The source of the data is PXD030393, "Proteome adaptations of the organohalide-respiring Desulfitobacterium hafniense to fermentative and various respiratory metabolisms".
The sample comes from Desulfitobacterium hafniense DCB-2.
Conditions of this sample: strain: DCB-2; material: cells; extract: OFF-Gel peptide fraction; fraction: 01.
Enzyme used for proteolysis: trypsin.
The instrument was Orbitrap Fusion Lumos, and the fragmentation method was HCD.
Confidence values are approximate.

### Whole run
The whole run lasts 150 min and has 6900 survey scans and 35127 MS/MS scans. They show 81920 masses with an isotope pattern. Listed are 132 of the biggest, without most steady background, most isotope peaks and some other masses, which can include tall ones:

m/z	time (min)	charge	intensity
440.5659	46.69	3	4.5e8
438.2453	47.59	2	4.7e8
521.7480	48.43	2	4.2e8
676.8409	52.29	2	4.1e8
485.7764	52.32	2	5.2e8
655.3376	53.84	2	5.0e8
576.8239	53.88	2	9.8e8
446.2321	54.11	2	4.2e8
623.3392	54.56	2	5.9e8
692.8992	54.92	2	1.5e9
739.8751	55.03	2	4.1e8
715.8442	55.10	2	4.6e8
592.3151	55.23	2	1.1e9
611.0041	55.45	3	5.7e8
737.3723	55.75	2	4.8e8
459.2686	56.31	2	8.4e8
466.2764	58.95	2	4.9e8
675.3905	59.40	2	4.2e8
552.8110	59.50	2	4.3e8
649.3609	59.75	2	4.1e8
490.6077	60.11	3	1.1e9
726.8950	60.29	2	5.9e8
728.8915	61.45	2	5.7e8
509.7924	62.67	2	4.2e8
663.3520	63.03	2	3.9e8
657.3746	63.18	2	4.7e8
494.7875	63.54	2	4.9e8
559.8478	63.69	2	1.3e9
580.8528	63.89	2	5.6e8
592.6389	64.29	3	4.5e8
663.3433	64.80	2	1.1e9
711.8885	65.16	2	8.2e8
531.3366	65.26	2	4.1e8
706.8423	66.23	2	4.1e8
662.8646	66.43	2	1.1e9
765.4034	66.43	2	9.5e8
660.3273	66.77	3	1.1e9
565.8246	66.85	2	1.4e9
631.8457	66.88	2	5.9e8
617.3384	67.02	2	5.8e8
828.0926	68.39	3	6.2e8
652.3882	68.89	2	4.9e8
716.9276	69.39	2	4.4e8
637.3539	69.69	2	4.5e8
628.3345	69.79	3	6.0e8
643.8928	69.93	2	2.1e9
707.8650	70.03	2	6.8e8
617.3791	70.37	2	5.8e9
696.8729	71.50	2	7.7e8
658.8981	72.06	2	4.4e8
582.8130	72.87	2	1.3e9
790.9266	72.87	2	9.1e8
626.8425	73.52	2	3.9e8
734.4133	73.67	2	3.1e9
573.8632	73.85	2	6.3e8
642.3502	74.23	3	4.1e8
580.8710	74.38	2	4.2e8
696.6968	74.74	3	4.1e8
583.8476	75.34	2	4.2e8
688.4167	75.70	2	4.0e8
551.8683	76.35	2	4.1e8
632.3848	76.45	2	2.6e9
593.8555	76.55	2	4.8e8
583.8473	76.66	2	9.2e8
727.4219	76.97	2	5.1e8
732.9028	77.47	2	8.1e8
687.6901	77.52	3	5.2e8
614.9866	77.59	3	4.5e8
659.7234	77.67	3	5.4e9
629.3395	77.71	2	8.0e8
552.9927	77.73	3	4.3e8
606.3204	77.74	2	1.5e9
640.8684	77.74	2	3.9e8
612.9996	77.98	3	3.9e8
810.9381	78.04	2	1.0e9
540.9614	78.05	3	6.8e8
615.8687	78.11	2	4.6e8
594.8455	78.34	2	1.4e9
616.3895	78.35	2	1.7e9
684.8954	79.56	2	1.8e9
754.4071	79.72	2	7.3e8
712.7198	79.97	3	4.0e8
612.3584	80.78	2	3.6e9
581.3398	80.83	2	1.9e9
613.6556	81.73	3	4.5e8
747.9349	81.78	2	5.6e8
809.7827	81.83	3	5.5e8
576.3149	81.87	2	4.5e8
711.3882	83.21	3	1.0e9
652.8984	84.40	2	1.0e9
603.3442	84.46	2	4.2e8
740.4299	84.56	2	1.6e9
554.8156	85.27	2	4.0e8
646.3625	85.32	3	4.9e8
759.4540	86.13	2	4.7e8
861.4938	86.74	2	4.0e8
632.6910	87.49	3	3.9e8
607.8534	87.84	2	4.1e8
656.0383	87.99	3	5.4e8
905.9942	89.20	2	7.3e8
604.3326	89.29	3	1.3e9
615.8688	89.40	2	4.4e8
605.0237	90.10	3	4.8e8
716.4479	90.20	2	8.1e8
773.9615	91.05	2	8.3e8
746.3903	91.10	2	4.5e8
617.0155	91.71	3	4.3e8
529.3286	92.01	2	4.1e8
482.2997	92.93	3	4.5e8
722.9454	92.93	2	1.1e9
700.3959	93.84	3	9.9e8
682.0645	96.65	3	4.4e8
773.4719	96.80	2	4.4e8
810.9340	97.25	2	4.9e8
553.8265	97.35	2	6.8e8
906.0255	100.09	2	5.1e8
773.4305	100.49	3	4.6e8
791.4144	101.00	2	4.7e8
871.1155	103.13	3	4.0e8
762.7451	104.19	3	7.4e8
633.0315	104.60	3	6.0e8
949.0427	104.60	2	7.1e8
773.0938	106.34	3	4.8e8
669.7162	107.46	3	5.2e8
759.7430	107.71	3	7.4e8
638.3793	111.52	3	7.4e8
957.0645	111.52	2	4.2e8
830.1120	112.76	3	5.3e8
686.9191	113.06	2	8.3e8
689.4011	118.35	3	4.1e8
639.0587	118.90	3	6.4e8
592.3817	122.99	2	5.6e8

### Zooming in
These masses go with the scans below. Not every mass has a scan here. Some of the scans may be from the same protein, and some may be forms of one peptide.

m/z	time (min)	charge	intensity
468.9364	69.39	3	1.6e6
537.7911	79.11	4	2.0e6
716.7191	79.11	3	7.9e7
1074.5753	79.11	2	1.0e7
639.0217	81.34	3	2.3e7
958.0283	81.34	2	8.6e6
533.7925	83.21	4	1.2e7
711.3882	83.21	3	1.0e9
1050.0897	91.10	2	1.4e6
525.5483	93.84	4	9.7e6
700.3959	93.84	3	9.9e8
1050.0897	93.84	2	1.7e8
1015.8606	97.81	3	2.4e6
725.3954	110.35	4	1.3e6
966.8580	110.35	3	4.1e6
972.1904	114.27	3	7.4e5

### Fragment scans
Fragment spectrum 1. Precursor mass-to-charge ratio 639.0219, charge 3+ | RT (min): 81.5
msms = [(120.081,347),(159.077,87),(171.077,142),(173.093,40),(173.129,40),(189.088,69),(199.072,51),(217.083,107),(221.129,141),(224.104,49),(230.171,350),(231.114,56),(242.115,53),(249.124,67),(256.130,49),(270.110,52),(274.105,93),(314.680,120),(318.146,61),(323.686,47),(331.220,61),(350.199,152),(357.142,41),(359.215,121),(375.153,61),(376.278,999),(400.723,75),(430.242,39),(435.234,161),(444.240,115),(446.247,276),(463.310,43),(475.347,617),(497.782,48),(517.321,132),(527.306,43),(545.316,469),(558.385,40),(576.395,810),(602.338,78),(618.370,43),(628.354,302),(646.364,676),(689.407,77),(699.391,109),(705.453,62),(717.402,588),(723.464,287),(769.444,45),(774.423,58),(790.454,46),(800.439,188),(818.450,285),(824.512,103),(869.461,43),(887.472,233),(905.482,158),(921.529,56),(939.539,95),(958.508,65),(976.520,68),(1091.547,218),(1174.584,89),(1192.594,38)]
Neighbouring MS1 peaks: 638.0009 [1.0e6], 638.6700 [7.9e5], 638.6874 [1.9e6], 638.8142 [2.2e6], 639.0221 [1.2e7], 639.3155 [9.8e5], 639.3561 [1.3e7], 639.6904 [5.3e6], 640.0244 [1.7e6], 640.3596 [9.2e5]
Proposed peptide: [+229.1629]-ESVTATSADTFTVK[+229.1629] 99%
Peak labels: y1 at 376.28, y3 at 576.40, b4 at 646.36, y2 at 475.35, b5 at 717.40, b3 at 545.32, whole tag at 230.17, immonium F at 120.08, b4-H2O at 628.35, y4 at 723.46, b6 at 818.45, b2 at 446.25, b7-H2O at 887.47, b9 at 1091.55, b6-H2O at 800.44, b7 at 905.48, int TS-H2O at 171.08, int TF-CO at 221.13, a3 at 517.32, b1 at 359.22, b5-H2O at 699.39, int DT at 217.08, y5 at 824.51, y6 at 939.54, int SAD at 274.11, b10-H2O at 1174.58, int SA at 159.08, a5 at 689.41, int TS at 189.09, b8 at 976.52, int TF at 249.12, b8-H2O at 958.51, y4-H2O at 705.45, int TSAD at 375.15, a1 at 331.22, y6-H2O at 921.53, int TF-H2O at 231.11, int DT-H2O at 199.07, a6 at 790.45, b3-H2O at 527.31, a4 at 618.37, int TA at 173.09, y3-H2O at 558.39, b10 at 1192.59

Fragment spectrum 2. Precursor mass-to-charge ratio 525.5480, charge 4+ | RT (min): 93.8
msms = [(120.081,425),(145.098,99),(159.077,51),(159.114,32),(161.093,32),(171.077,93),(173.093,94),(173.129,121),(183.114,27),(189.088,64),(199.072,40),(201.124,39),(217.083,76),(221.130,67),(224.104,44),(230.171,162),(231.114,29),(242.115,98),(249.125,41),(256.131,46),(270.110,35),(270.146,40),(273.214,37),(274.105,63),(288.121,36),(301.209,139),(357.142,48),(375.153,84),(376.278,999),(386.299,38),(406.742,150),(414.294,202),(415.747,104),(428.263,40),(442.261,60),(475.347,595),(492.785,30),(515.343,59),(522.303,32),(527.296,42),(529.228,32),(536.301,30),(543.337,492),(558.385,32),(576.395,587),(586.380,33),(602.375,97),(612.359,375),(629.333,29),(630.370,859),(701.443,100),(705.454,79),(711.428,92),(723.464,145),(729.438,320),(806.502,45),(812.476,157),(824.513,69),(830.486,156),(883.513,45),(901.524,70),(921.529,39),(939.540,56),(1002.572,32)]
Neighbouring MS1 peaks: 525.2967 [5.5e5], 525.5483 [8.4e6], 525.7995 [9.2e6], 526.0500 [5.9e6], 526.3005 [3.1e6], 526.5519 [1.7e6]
Against scan 1, the neutral mass is about 184.12 Da heavier. The peaks in common include that scan's y1, y2, y3, y4, y5 and y6. Moved by the same mass: scan 1's b1 to 543.34 (b3 here), b2 to 630.37 (b4 here), b3 to 729.44 (b5 here), b4 to 830.49 (b6 here), b5 to 901.52 (b7 here).
Proposed peptide: [+229.1629]-ALESVTATSADTFTVK[+229.1629] 99%
Peak labels: y1 at 376.28, b4 at 630.37, y2 at 475.35, y3 at 576.40, b3 at 543.34, immonium F at 120.08, b4-H2O at 612.36, b5 at 729.44, b2 at 414.29, whole tag at 230.17, b6-H2O at 812.48, b6 at 830.49, y4 at 723.46, b1 at 301.21, int VT-CO at 173.13, a5 at 701.44, int TA-CO at 145.10, a4 at 602.38, int TA at 173.09, int TS-H2O at 171.08, b5-H2O at 711.43, int TSAD at 375.15, y4-H2O at 705.45, int ES at 217.08, b7 at 901.52, y5 at 824.51, int TF-CO at 221.13, int TS at 189.09, int SAD at 274.11, a3 at 515.34, y6 at 939.54, int SA at 159.08, y5-H2O at 806.50, b7-H2O at 883.51, int TF at 249.13, int ES-H2O at 199.07, int VT at 201.12, y6-H2O at 921.53, a2 at 386.30, a1 at 273.21, int ADT at 288.12, int ADT-H2O at 270.11, int TS-CO at 161.09, y3-H2O at 558.39, b8 at 1002.57, int TF-H2O at 231.11, int VT-H2O at 183.11

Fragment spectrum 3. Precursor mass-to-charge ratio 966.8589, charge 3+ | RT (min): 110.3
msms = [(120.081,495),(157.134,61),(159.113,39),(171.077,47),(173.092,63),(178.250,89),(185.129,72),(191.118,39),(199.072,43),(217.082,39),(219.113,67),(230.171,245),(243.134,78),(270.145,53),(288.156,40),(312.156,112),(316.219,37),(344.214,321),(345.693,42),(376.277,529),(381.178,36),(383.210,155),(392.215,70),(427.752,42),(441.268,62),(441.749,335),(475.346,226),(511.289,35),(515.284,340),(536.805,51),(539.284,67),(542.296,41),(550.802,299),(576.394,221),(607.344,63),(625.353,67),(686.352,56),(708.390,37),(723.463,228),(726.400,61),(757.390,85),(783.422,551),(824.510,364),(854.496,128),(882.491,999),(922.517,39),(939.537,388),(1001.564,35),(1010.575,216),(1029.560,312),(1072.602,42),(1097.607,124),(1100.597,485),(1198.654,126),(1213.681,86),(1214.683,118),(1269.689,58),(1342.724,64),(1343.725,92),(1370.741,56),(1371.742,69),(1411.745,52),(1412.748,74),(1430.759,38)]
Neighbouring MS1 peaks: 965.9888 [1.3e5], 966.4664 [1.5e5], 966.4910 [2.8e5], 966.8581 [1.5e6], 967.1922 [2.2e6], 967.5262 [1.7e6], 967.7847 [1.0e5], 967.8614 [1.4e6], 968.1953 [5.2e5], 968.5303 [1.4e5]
Against scan 2, the neutral mass is about 799.39 Da heavier. Shared peaks include that scan's y1, y2, y3, y4, y5 and y6. Shifted by that mass: scan 2's b1 to 1100.60 (b9 here), b2 to 1213.68 (b10 here), b3 to 1342.72 (b11 here).
Proposed peptide: [+229.1629]-NPPSTGVFALESVTATSADTFTVK[+229.1629] 99%
Peak labels: b7 at 882.49, b6 at 783.42, y1 at 376.28, immonium F at 120.08, b9 at 1100.60, y6 at 939.54, y5 at 824.51, b1 at 344.21, b8 at 1029.56, whole tag at 230.17, y4 at 723.46, y2 at 475.35, y3 at 576.39, y7 at 1010.58, a7 at 854.50, y9 at 1198.65, y8 at 1097.61, b10 13C at 1214.68, b11 13C at 1343.73, b10 at 1213.68, int LE at 243.13, b12-H2O 13C at 1412.75, int AL at 185.13, y11 13C at 1371.74, int PPSTGV at 539.28, b4 at 625.35, int FA at 219.11, b11 at 1342.72, b4-H2O at 607.34, int TA at 173.09, b2 at 441.27, int AL-CO at 157.13, b5 at 726.40, y10 at 1269.69, y11 at 1370.74, int SVT-H2O at 270.15, b12-H2O at 1411.75, int ES-H2O at 199.07, a9 at 1072.60, int SVT at 288.16, int FA-CO at 191.12, int ES at 217.08, y6-NH3 at 922.52, b5-H2O at 708.39, a1 at 316.22, a8 at 1001.56

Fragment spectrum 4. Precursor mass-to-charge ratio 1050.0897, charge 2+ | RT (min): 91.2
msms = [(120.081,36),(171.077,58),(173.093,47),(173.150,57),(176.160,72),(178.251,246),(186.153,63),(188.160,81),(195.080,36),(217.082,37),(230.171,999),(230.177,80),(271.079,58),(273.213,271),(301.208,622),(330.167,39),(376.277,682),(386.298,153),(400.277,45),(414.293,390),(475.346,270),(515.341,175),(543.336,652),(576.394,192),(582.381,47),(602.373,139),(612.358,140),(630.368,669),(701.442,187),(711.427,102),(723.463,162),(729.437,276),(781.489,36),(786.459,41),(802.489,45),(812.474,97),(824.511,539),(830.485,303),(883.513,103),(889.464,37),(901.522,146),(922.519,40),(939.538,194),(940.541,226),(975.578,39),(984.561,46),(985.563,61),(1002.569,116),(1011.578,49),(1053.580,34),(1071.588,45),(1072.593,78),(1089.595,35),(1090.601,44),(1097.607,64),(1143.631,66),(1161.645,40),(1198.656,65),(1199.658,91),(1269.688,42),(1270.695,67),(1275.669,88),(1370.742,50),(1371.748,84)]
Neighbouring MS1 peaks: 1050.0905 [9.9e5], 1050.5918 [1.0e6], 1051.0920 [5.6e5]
The same neutral mass as scan 2, at another charge, but 3 min earlier. Recurring here: that scan's b7, b8, y1, y2, y3, y4, y5 and y6.
Proposed peptide: [+229.1629]-ALESVTATSADTFTVK[+229.1629] 99%
Peak labels: whole tag at 230.17, y1 at 376.28, b4 at 630.37, b3 at 543.34, b1 at 301.21, y5 at 824.51, b2 at 414.29, b6 at 830.49, b5 at 729.44, a1 at 273.21, y2 at 475.35, y6 13C at 940.54, y6 at 939.54, y3 at 576.39, a5 at 701.44, a3 at 515.34, y4 at 723.46, a2 at 386.30, b7 at 901.52, b4-H2O at 612.36, a4 at 602.37, b8 at 1002.57, b7-H2O at 883.51, b5-H2O at 711.43, b6-H2O at 812.47, y9 13C at 1199.66, b11 at 1275.67, y9 at 1198.66, y8 at 1097.61, y11 at 1370.74, int TA at 173.09, b8-H2O at 984.56, a6 at 802.49, b9-H2O at 1071.59, b9 13C at 1090.60, y10 at 1269.69, y6-NH3 at 922.52, int LES at 330.17, int ES at 217.08, immonium F at 120.08, b9 at 1089.60

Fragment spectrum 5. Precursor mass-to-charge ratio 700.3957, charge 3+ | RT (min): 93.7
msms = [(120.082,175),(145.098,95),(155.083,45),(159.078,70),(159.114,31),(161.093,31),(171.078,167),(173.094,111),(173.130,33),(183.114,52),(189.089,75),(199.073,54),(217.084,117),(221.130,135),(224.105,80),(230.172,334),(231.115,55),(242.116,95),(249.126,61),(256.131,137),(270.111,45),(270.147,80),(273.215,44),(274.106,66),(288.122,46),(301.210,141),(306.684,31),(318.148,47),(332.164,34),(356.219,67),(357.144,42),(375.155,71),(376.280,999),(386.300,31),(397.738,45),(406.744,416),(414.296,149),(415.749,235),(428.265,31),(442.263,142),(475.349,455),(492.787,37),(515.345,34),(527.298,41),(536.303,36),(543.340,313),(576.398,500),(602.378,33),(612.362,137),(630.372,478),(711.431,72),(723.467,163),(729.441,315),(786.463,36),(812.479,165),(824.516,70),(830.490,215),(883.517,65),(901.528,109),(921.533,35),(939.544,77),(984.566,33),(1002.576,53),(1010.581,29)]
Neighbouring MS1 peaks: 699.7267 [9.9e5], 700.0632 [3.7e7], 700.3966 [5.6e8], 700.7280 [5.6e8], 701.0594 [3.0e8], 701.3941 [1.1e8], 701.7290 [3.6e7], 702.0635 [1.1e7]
The same neutral mass as scan 4, in a different charge state, but 3 min later. Shared peaks include scan 4's b7, b8, y1, y2, y3, y4, y5 and y6.
Proposed peptide: [+229.1629]-ALESVTATSADTFTVK[+229.1629] 99%
Peak labels: y1 at 376.28, y3 at 576.40, b4 at 630.37, y2 at 475.35, whole tag at 230.17, b5 at 729.44, b3 at 543.34, b6 at 830.49, immonium F at 120.08, int TS-H2O at 171.08, b6-H2O at 812.48, y4 at 723.47, b2 at 414.30, b1 at 301.21, b4-H2O at 612.36, int TF-CO at 221.13, int ES at 217.08, int TA at 173.09, b7 at 901.53, int TA-CO at 145.10, y6 at 939.54, int TS at 189.09, b5-H2O at 711.43, int TSAD at 375.16, y5 at 824.52, int SA at 159.08, int SAD at 274.11, b7-H2O at 883.52, int TF at 249.13, int TF-H2O at 231.12, int ES-H2O at 199.07, b8 at 1002.58, int ADT at 288.12, int TA-H2O at 155.08, int ADT-H2O at 270.11, a1 at 273.22, y6-H2O at 921.53, a3 at 515.35, a4 at 602.38, b8-H2O at 984.57, a2 at 386.30, int TS-CO at 161.09, y7 at 1010.58

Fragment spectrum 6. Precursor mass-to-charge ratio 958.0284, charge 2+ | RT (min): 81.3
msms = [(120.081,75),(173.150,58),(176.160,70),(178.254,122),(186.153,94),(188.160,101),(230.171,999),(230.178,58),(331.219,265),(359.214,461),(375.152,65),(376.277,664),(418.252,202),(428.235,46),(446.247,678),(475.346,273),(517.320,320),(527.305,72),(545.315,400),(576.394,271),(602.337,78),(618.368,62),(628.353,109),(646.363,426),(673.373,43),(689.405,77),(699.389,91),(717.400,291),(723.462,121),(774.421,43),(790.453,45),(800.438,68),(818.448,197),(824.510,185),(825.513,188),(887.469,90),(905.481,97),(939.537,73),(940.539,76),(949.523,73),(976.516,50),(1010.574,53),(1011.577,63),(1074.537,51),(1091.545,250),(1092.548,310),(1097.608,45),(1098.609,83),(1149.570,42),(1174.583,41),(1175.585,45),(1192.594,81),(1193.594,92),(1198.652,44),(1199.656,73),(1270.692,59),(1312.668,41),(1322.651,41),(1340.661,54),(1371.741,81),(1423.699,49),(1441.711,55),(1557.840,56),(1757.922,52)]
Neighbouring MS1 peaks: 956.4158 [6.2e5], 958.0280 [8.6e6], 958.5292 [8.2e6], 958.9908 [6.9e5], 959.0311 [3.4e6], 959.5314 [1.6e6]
The same neutral mass as scan 1, at another charge and at about the same time. The peaks in common include that scan's b9, b10, y1, y2, y3, y4, y5 and y6.
Proposed peptide: [+229.1629]-ESVTATSADTFTVK[+229.1629] 99%
Peak labels: whole tag at 230.17, b2 at 446.25, y1 at 376.28, b1 at 359.21, b4 at 646.36, b3 at 545.32, a3 at 517.32, b9 13C at 1092.55, b5 at 717.40, y2 at 475.35, y3 at 576.39, a1 at 331.22, b9 at 1091.55, a2 at 418.25, b6 at 818.45, y5 13C at 825.51, y5 at 824.51, y4 at 723.46, b4-H2O at 628.35, b7 at 905.48, b10 13C at 1193.59, b5-H2O at 699.39, b7-H2O at 887.47, b10 at 1192.59, a5 at 689.41, y6 13C at 940.54, immonium F at 120.08, prec-NH3 2+ at 949.52, y6 at 939.54, b3-H2O at 527.31, b6-H2O at 800.44, int TSAD at 375.15, y7 13C at 1011.58, a4 at 618.37, y7 at 1010.57, b8 at 976.52, b2-H2O at 428.24, b10-H2O 13C at 1175.59, y8 at 1097.61, a6 at 790.45, y9 at 1198.65, b10-H2O at 1174.58

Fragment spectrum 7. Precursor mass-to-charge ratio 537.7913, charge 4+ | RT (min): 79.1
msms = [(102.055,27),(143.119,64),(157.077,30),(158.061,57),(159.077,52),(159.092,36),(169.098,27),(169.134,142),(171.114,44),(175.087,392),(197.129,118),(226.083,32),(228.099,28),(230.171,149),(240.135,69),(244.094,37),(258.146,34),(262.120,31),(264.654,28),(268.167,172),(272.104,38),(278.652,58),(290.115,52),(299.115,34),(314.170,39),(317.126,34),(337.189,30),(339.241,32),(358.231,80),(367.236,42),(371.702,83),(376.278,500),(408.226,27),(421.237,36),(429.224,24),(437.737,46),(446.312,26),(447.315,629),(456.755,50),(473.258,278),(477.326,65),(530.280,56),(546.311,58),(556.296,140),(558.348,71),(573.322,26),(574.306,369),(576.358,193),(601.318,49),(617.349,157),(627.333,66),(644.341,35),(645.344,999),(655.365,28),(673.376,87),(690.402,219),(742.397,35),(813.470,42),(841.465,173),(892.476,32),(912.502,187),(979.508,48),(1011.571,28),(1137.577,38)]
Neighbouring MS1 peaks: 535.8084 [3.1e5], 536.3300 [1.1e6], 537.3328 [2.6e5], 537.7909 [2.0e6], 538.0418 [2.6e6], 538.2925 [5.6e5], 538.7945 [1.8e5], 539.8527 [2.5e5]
Proposed peptide: [+229.1629]-QDTAPVAVSASW[+15.9949]NEAK[+229.1629] 90%
Peak labels: b4 at 645.34, y2 at 447.32, y1 at 376.28, b3 at 574.31, b2 at 473.26, y4 at 690.40, y3 at 576.36, b7 at 912.50, b6 at 841.47, int APV at 268.17, a4 at 617.35, whole tag at 230.17, int PV-CO at 169.13, b3-H2O at 556.30, int PV at 197.13, y4-NH3 at 673.38, b1 at 358.23, y3-H2O at 558.35, int AVS-H2O at 240.14, b4-H2O at 627.33, int VA-CO at 143.12, a3 at 546.31, int SA at 159.08, int SW[+15.9949] at 290.12, y6 at 979.51, y5-H2O 2+ at 437.74, int VA at 171.11, int PVAV at 367.24, a6 at 813.47, int SW[+15.9949]-H2O at 272.10, y8 at 1137.58, int NE at 244.09, immonium W at 159.09, b5 at 742.40, int W[+15.9949]N at 317.13, int AVS at 258.15, int NE-H2O at 226.08, y5 at 892.48, int SW[+15.9949]-CO at 262.12, y4-NH3 2+ at 337.19, b8 at 1011.57, immonium E at 102.06, int AP at 169.10

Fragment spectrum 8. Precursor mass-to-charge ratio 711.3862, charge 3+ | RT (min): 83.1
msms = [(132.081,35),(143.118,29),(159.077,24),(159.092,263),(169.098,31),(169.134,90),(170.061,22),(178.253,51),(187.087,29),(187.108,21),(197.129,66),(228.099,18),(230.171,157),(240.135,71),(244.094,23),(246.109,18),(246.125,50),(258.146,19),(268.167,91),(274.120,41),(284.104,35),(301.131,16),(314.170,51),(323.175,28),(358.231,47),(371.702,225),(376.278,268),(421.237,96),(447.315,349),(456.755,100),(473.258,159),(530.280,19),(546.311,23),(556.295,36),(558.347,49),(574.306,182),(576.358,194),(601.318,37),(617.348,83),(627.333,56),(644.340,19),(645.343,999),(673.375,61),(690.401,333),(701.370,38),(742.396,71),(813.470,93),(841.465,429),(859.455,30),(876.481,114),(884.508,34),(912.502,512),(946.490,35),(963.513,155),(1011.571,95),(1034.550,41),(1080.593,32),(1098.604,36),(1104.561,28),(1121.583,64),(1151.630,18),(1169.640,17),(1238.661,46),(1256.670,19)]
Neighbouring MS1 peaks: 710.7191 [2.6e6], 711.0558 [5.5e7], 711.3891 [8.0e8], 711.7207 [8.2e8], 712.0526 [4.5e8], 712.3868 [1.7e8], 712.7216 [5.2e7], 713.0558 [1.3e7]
Against scan 7, the neutral mass is about 16.00 Da lighter. Shared peaks include scan 7's b5, b6, b7, b8, y1, y2, y3 and y4. Moved by the same mass: scan 7's y5 to 876.48, y6 to 963.51, y8 to 1121.58.
Proposed peptide: [+229.1629]-QDTAPVAVSASWNEAK[+229.1629] 99%
Peak labels: b4 at 645.34, b7 at 912.50, b6 at 841.47, y2 at 447.32, y4 at 690.40, y1 at 376.28, immonium W at 159.09, y3 at 576.36, b3 at 574.31, b2 at 473.26, whole tag at 230.17, y6 at 963.51, y5 at 876.48, b8 at 1011.57, a6 at 813.47, int APV at 268.17, int PV-CO at 169.13, a4 at 617.35, int AVS-H2O at 240.14, b5 at 742.40, int PV at 197.13, y8 at 1121.58, y4-NH3 at 673.38, b4-H2O at 627.33, int SW-CO at 246.13, y3-H2O at 558.35, b1 at 358.23, b11-H2O at 1238.66, int SW at 274.12, y7 at 1034.55, b3-H2O at 556.30, b9 at 1098.60, y6-NH3 at 946.49, a7 at 884.51, b9-H2O at 1080.59, int AP at 169.10, y5-NH3 at 859.46, y8-NH3 at 1104.56, int SA at 159.08, int NE at 244.09, a3 at 546.31, int VS at 187.11, int AVS at 258.15, b11 at 1256.67, int SAS at 246.11, int SAS-H2O at 228.10, b10-H2O at 1151.63, b10 at 1169.64, int WN at 301.13

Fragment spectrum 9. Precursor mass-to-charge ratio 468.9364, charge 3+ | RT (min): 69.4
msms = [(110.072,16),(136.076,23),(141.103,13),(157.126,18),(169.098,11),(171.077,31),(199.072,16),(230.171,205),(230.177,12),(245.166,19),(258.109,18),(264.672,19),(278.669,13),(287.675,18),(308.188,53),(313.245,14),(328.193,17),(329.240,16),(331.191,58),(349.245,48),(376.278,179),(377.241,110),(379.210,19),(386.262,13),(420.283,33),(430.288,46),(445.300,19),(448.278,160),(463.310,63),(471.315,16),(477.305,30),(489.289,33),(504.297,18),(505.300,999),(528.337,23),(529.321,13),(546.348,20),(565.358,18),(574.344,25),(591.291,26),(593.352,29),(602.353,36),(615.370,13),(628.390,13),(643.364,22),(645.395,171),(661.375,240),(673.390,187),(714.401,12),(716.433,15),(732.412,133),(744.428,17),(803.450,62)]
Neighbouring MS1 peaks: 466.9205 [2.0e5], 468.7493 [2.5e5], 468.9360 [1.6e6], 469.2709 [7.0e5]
Proposed peptide: [+229.1629]-FAGPAADT[-18.0106]SK[+229.1629] 85%
Peak labels: b3 at 505.30, y4 at 661.38, whole tag at 230.17, b5 at 673.39, y1 at 376.28, a5 at 645.40, b2 at 448.28, y5 at 732.41, b1 at 377.24, y2 at 463.31, y6 at 803.45, y4 2+ at 331.19, a1 at 349.25, b4 at 602.35, a2 at 420.28, int T[-18.0106]S at 171.08, a3 at 477.31, y3-H2O at 528.34, y4-H2O at 643.36, y3 at 546.35, y2-H2O at 445.30, y3-H2O 2+ at 264.67, int AAD at 258.11, b6 at 744.43, int DT[-18.0106] at 199.07, a6 at 716.43, y3-NH3 at 529.32, int PA-CO at 141.10, y5-H2O at 714.40, int PA at 169.10

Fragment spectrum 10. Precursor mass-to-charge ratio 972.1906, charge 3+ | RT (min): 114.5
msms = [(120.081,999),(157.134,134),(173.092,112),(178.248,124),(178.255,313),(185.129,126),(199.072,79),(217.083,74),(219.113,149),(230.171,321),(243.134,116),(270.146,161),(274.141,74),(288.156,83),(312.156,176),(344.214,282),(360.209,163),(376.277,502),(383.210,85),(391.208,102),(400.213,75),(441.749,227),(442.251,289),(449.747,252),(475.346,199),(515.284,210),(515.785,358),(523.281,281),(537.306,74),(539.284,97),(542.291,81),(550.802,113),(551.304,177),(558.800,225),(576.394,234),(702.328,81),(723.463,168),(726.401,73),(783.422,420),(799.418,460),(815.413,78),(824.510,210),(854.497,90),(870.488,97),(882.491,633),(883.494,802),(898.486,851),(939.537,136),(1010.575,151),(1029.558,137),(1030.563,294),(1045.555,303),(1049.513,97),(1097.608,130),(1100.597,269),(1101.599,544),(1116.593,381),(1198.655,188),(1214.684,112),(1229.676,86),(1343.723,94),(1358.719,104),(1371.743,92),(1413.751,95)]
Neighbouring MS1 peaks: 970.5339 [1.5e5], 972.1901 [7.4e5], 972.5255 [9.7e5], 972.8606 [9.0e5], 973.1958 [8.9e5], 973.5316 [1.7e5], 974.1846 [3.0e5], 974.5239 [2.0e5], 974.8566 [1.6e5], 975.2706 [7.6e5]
Proposed peptide: [+229.1629]-NPP[+15.9949]STGVFALESVTATSADTFTVK[+229.1629] 25%; alternatively [+229.1629]-NP[+15.9949]PSTGVFALESVTATSADTFTVK[+229.1629] 25%
Positional isomers that this scan does not fully resolve.
Peak labels for the leading candidate: immonium F at 120.08, b7 at 898.49, y1 at 376.28, b6 at 799.42, b9 at 1116.59, whole tag at 230.17, b8 at 1045.56, b1 at 344.21, y3 at 576.39, y5 at 824.51, y2 at 475.35, y9 at 1198.66, y4 at 723.46, int SVT-H2O at 270.15, y7 at 1010.58, y6 at 939.54, y8 at 1097.61, b11 at 1358.72, a7 at 870.49, b10 at 1229.68, int SVT at 288.16, int TAT at 274.14, y12-H2O 2+ at 726.40

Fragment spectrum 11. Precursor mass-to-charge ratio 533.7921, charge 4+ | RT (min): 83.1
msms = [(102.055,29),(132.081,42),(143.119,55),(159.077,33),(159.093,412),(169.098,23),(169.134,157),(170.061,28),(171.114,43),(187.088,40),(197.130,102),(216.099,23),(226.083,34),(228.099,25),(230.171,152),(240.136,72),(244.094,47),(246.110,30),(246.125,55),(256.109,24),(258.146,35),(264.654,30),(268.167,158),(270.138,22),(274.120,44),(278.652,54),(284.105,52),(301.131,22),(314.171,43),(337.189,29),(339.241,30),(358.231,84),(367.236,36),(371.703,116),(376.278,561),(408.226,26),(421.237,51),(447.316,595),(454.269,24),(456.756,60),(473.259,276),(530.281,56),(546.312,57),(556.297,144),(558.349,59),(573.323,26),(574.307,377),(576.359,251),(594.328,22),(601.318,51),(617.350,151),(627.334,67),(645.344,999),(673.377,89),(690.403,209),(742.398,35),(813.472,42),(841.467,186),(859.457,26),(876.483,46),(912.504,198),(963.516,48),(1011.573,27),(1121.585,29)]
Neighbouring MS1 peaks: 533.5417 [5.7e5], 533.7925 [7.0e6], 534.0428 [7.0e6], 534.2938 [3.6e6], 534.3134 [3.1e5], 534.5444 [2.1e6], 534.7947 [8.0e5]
Same neutral mass as scan 8, in a different charge state and at about the same time. Recurring here: scan 8's b8, y1, y2, y3, y4, y5, y6 and y8.
Proposed peptide: [+229.1629]-QDTAPVAVSASWNEAK[+229.1629] 99%
Peak labels: b4 at 645.34, y2 at 447.32, y1 at 376.28, immonium W at 159.09, b3 at 574.31, b2 at 473.26, y3 at 576.36, y4 at 690.40, b7 at 912.50, b6 at 841.47, int APV at 268.17, int PV-CO at 169.13, whole tag at 230.17, a4 at 617.35, b3-H2O at 556.30, int PV at 197.13, y4-NH3 at 673.38, b1 at 358.23, int AVS-H2O at 240.14, b4-H2O at 627.33, y3-H2O at 558.35, a3 at 546.31, int VA-CO at 143.12, int SW-CO at 246.13, y6 at 963.52, int NE at 244.09, y5 at 876.48, int SW at 274.12, int VA at 171.11, a6 at 813.47, int PVAV at 367.24, b5 at 742.40, int AVS at 258.15, int NE-H2O at 226.08, int SA at 159.08, int SAS at 246.11, immonium E at 102.06, y4-NH3 2+ at 337.19, y8 at 1121.59, b8 at 1011.57, y5-NH3 at 859.46, int SAS-H2O at 228.10, int SW-H2O at 256.11, int PVAVS at 454.27, int AP at 169.10, int NE-CO at 216.10, int WN at 301.13

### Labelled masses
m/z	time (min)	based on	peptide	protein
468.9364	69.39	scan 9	[+229.1629]-FAGPAADT[-18.0106]SK[+229.1629]	Putative cell wall binding repeat 2-containing protein (B8FWI6)
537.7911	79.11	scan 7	[+229.1629]-QDTAPVAVSASW[+15.9949]NEAK[+229.1629]	Putative cell wall binding repeat 2-containing protein (B8FWI6)
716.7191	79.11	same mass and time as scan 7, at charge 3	[+229.1629]-QDTAPVAVSASW[+15.9949]NEAK[+229.1629]	Putative cell wall binding repeat 2-containing protein (B8FWI6)
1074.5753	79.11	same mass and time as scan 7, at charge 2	[+229.1629]-QDTAPVAVSASW[+15.9949]NEAK[+229.1629]	Putative cell wall binding repeat 2-containing protein (B8FWI6)
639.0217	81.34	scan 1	[+229.1629]-ESVTATSADTFTVK[+229.1629]	Putative cell wall binding repeat 2-containing protein (B8FWI6)
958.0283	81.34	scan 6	[+229.1629]-ESVTATSADTFTVK[+229.1629]	Putative cell wall binding repeat 2-containing protein (B8FWI6)
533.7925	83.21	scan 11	[+229.1629]-QDTAPVAVSASWNEAK[+229.1629]	Putative cell wall binding repeat 2-containing protein (B8FWI6)
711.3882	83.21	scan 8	[+229.1629]-QDTAPVAVSASWNEAK[+229.1629]	Putative cell wall binding repeat 2-containing protein (B8FWI6)
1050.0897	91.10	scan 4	[+229.1629]-ALESVTATSADTFTVK[+229.1629]	Putative cell wall binding repeat 2-containing protein (B8FWI6)
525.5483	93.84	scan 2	[+229.1629]-ALESVTATSADTFTVK[+229.1629]	Putative cell wall binding repeat 2-containing protein (B8FWI6)
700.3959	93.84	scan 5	[+229.1629]-ALESVTATSADTFTVK[+229.1629]	Putative cell wall binding repeat 2-containing protein (B8FWI6)
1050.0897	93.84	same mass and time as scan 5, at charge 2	[+229.1629]-ALESVTATSADTFTVK[+229.1629]	Putative cell wall binding repeat 2-containing protein (B8FWI6)
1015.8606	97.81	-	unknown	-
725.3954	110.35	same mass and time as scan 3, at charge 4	[+229.1629]-NPPSTGVFALESVTATSADTFTVK[+229.1629]	Putative cell wall binding repeat 2-containing protein (B8FWI6)
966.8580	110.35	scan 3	[+229.1629]-NPPSTGVFALESVTATSADTFTVK[+229.1629]	Putative cell wall binding repeat 2-containing protein (B8FWI6)
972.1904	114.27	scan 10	[+229.1629]-NPP[+15.9949]STGVFALESVTATSADTFTVK[+229.1629] (only a guess)	Putative cell wall binding repeat 2-containing protein (B8FWI6), if the peptide is right

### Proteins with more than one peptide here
- Scans 1, 2, 3, 4, 5, 6, 7, 8, 9 and 11: 5 peptides of Putative cell wall binding repeat 2-containing protein (Dhaf_4483, B8FWI6). These scans cover residues 303-336 and 343-358 of its 1135 residues. Scan 10 may belong here too.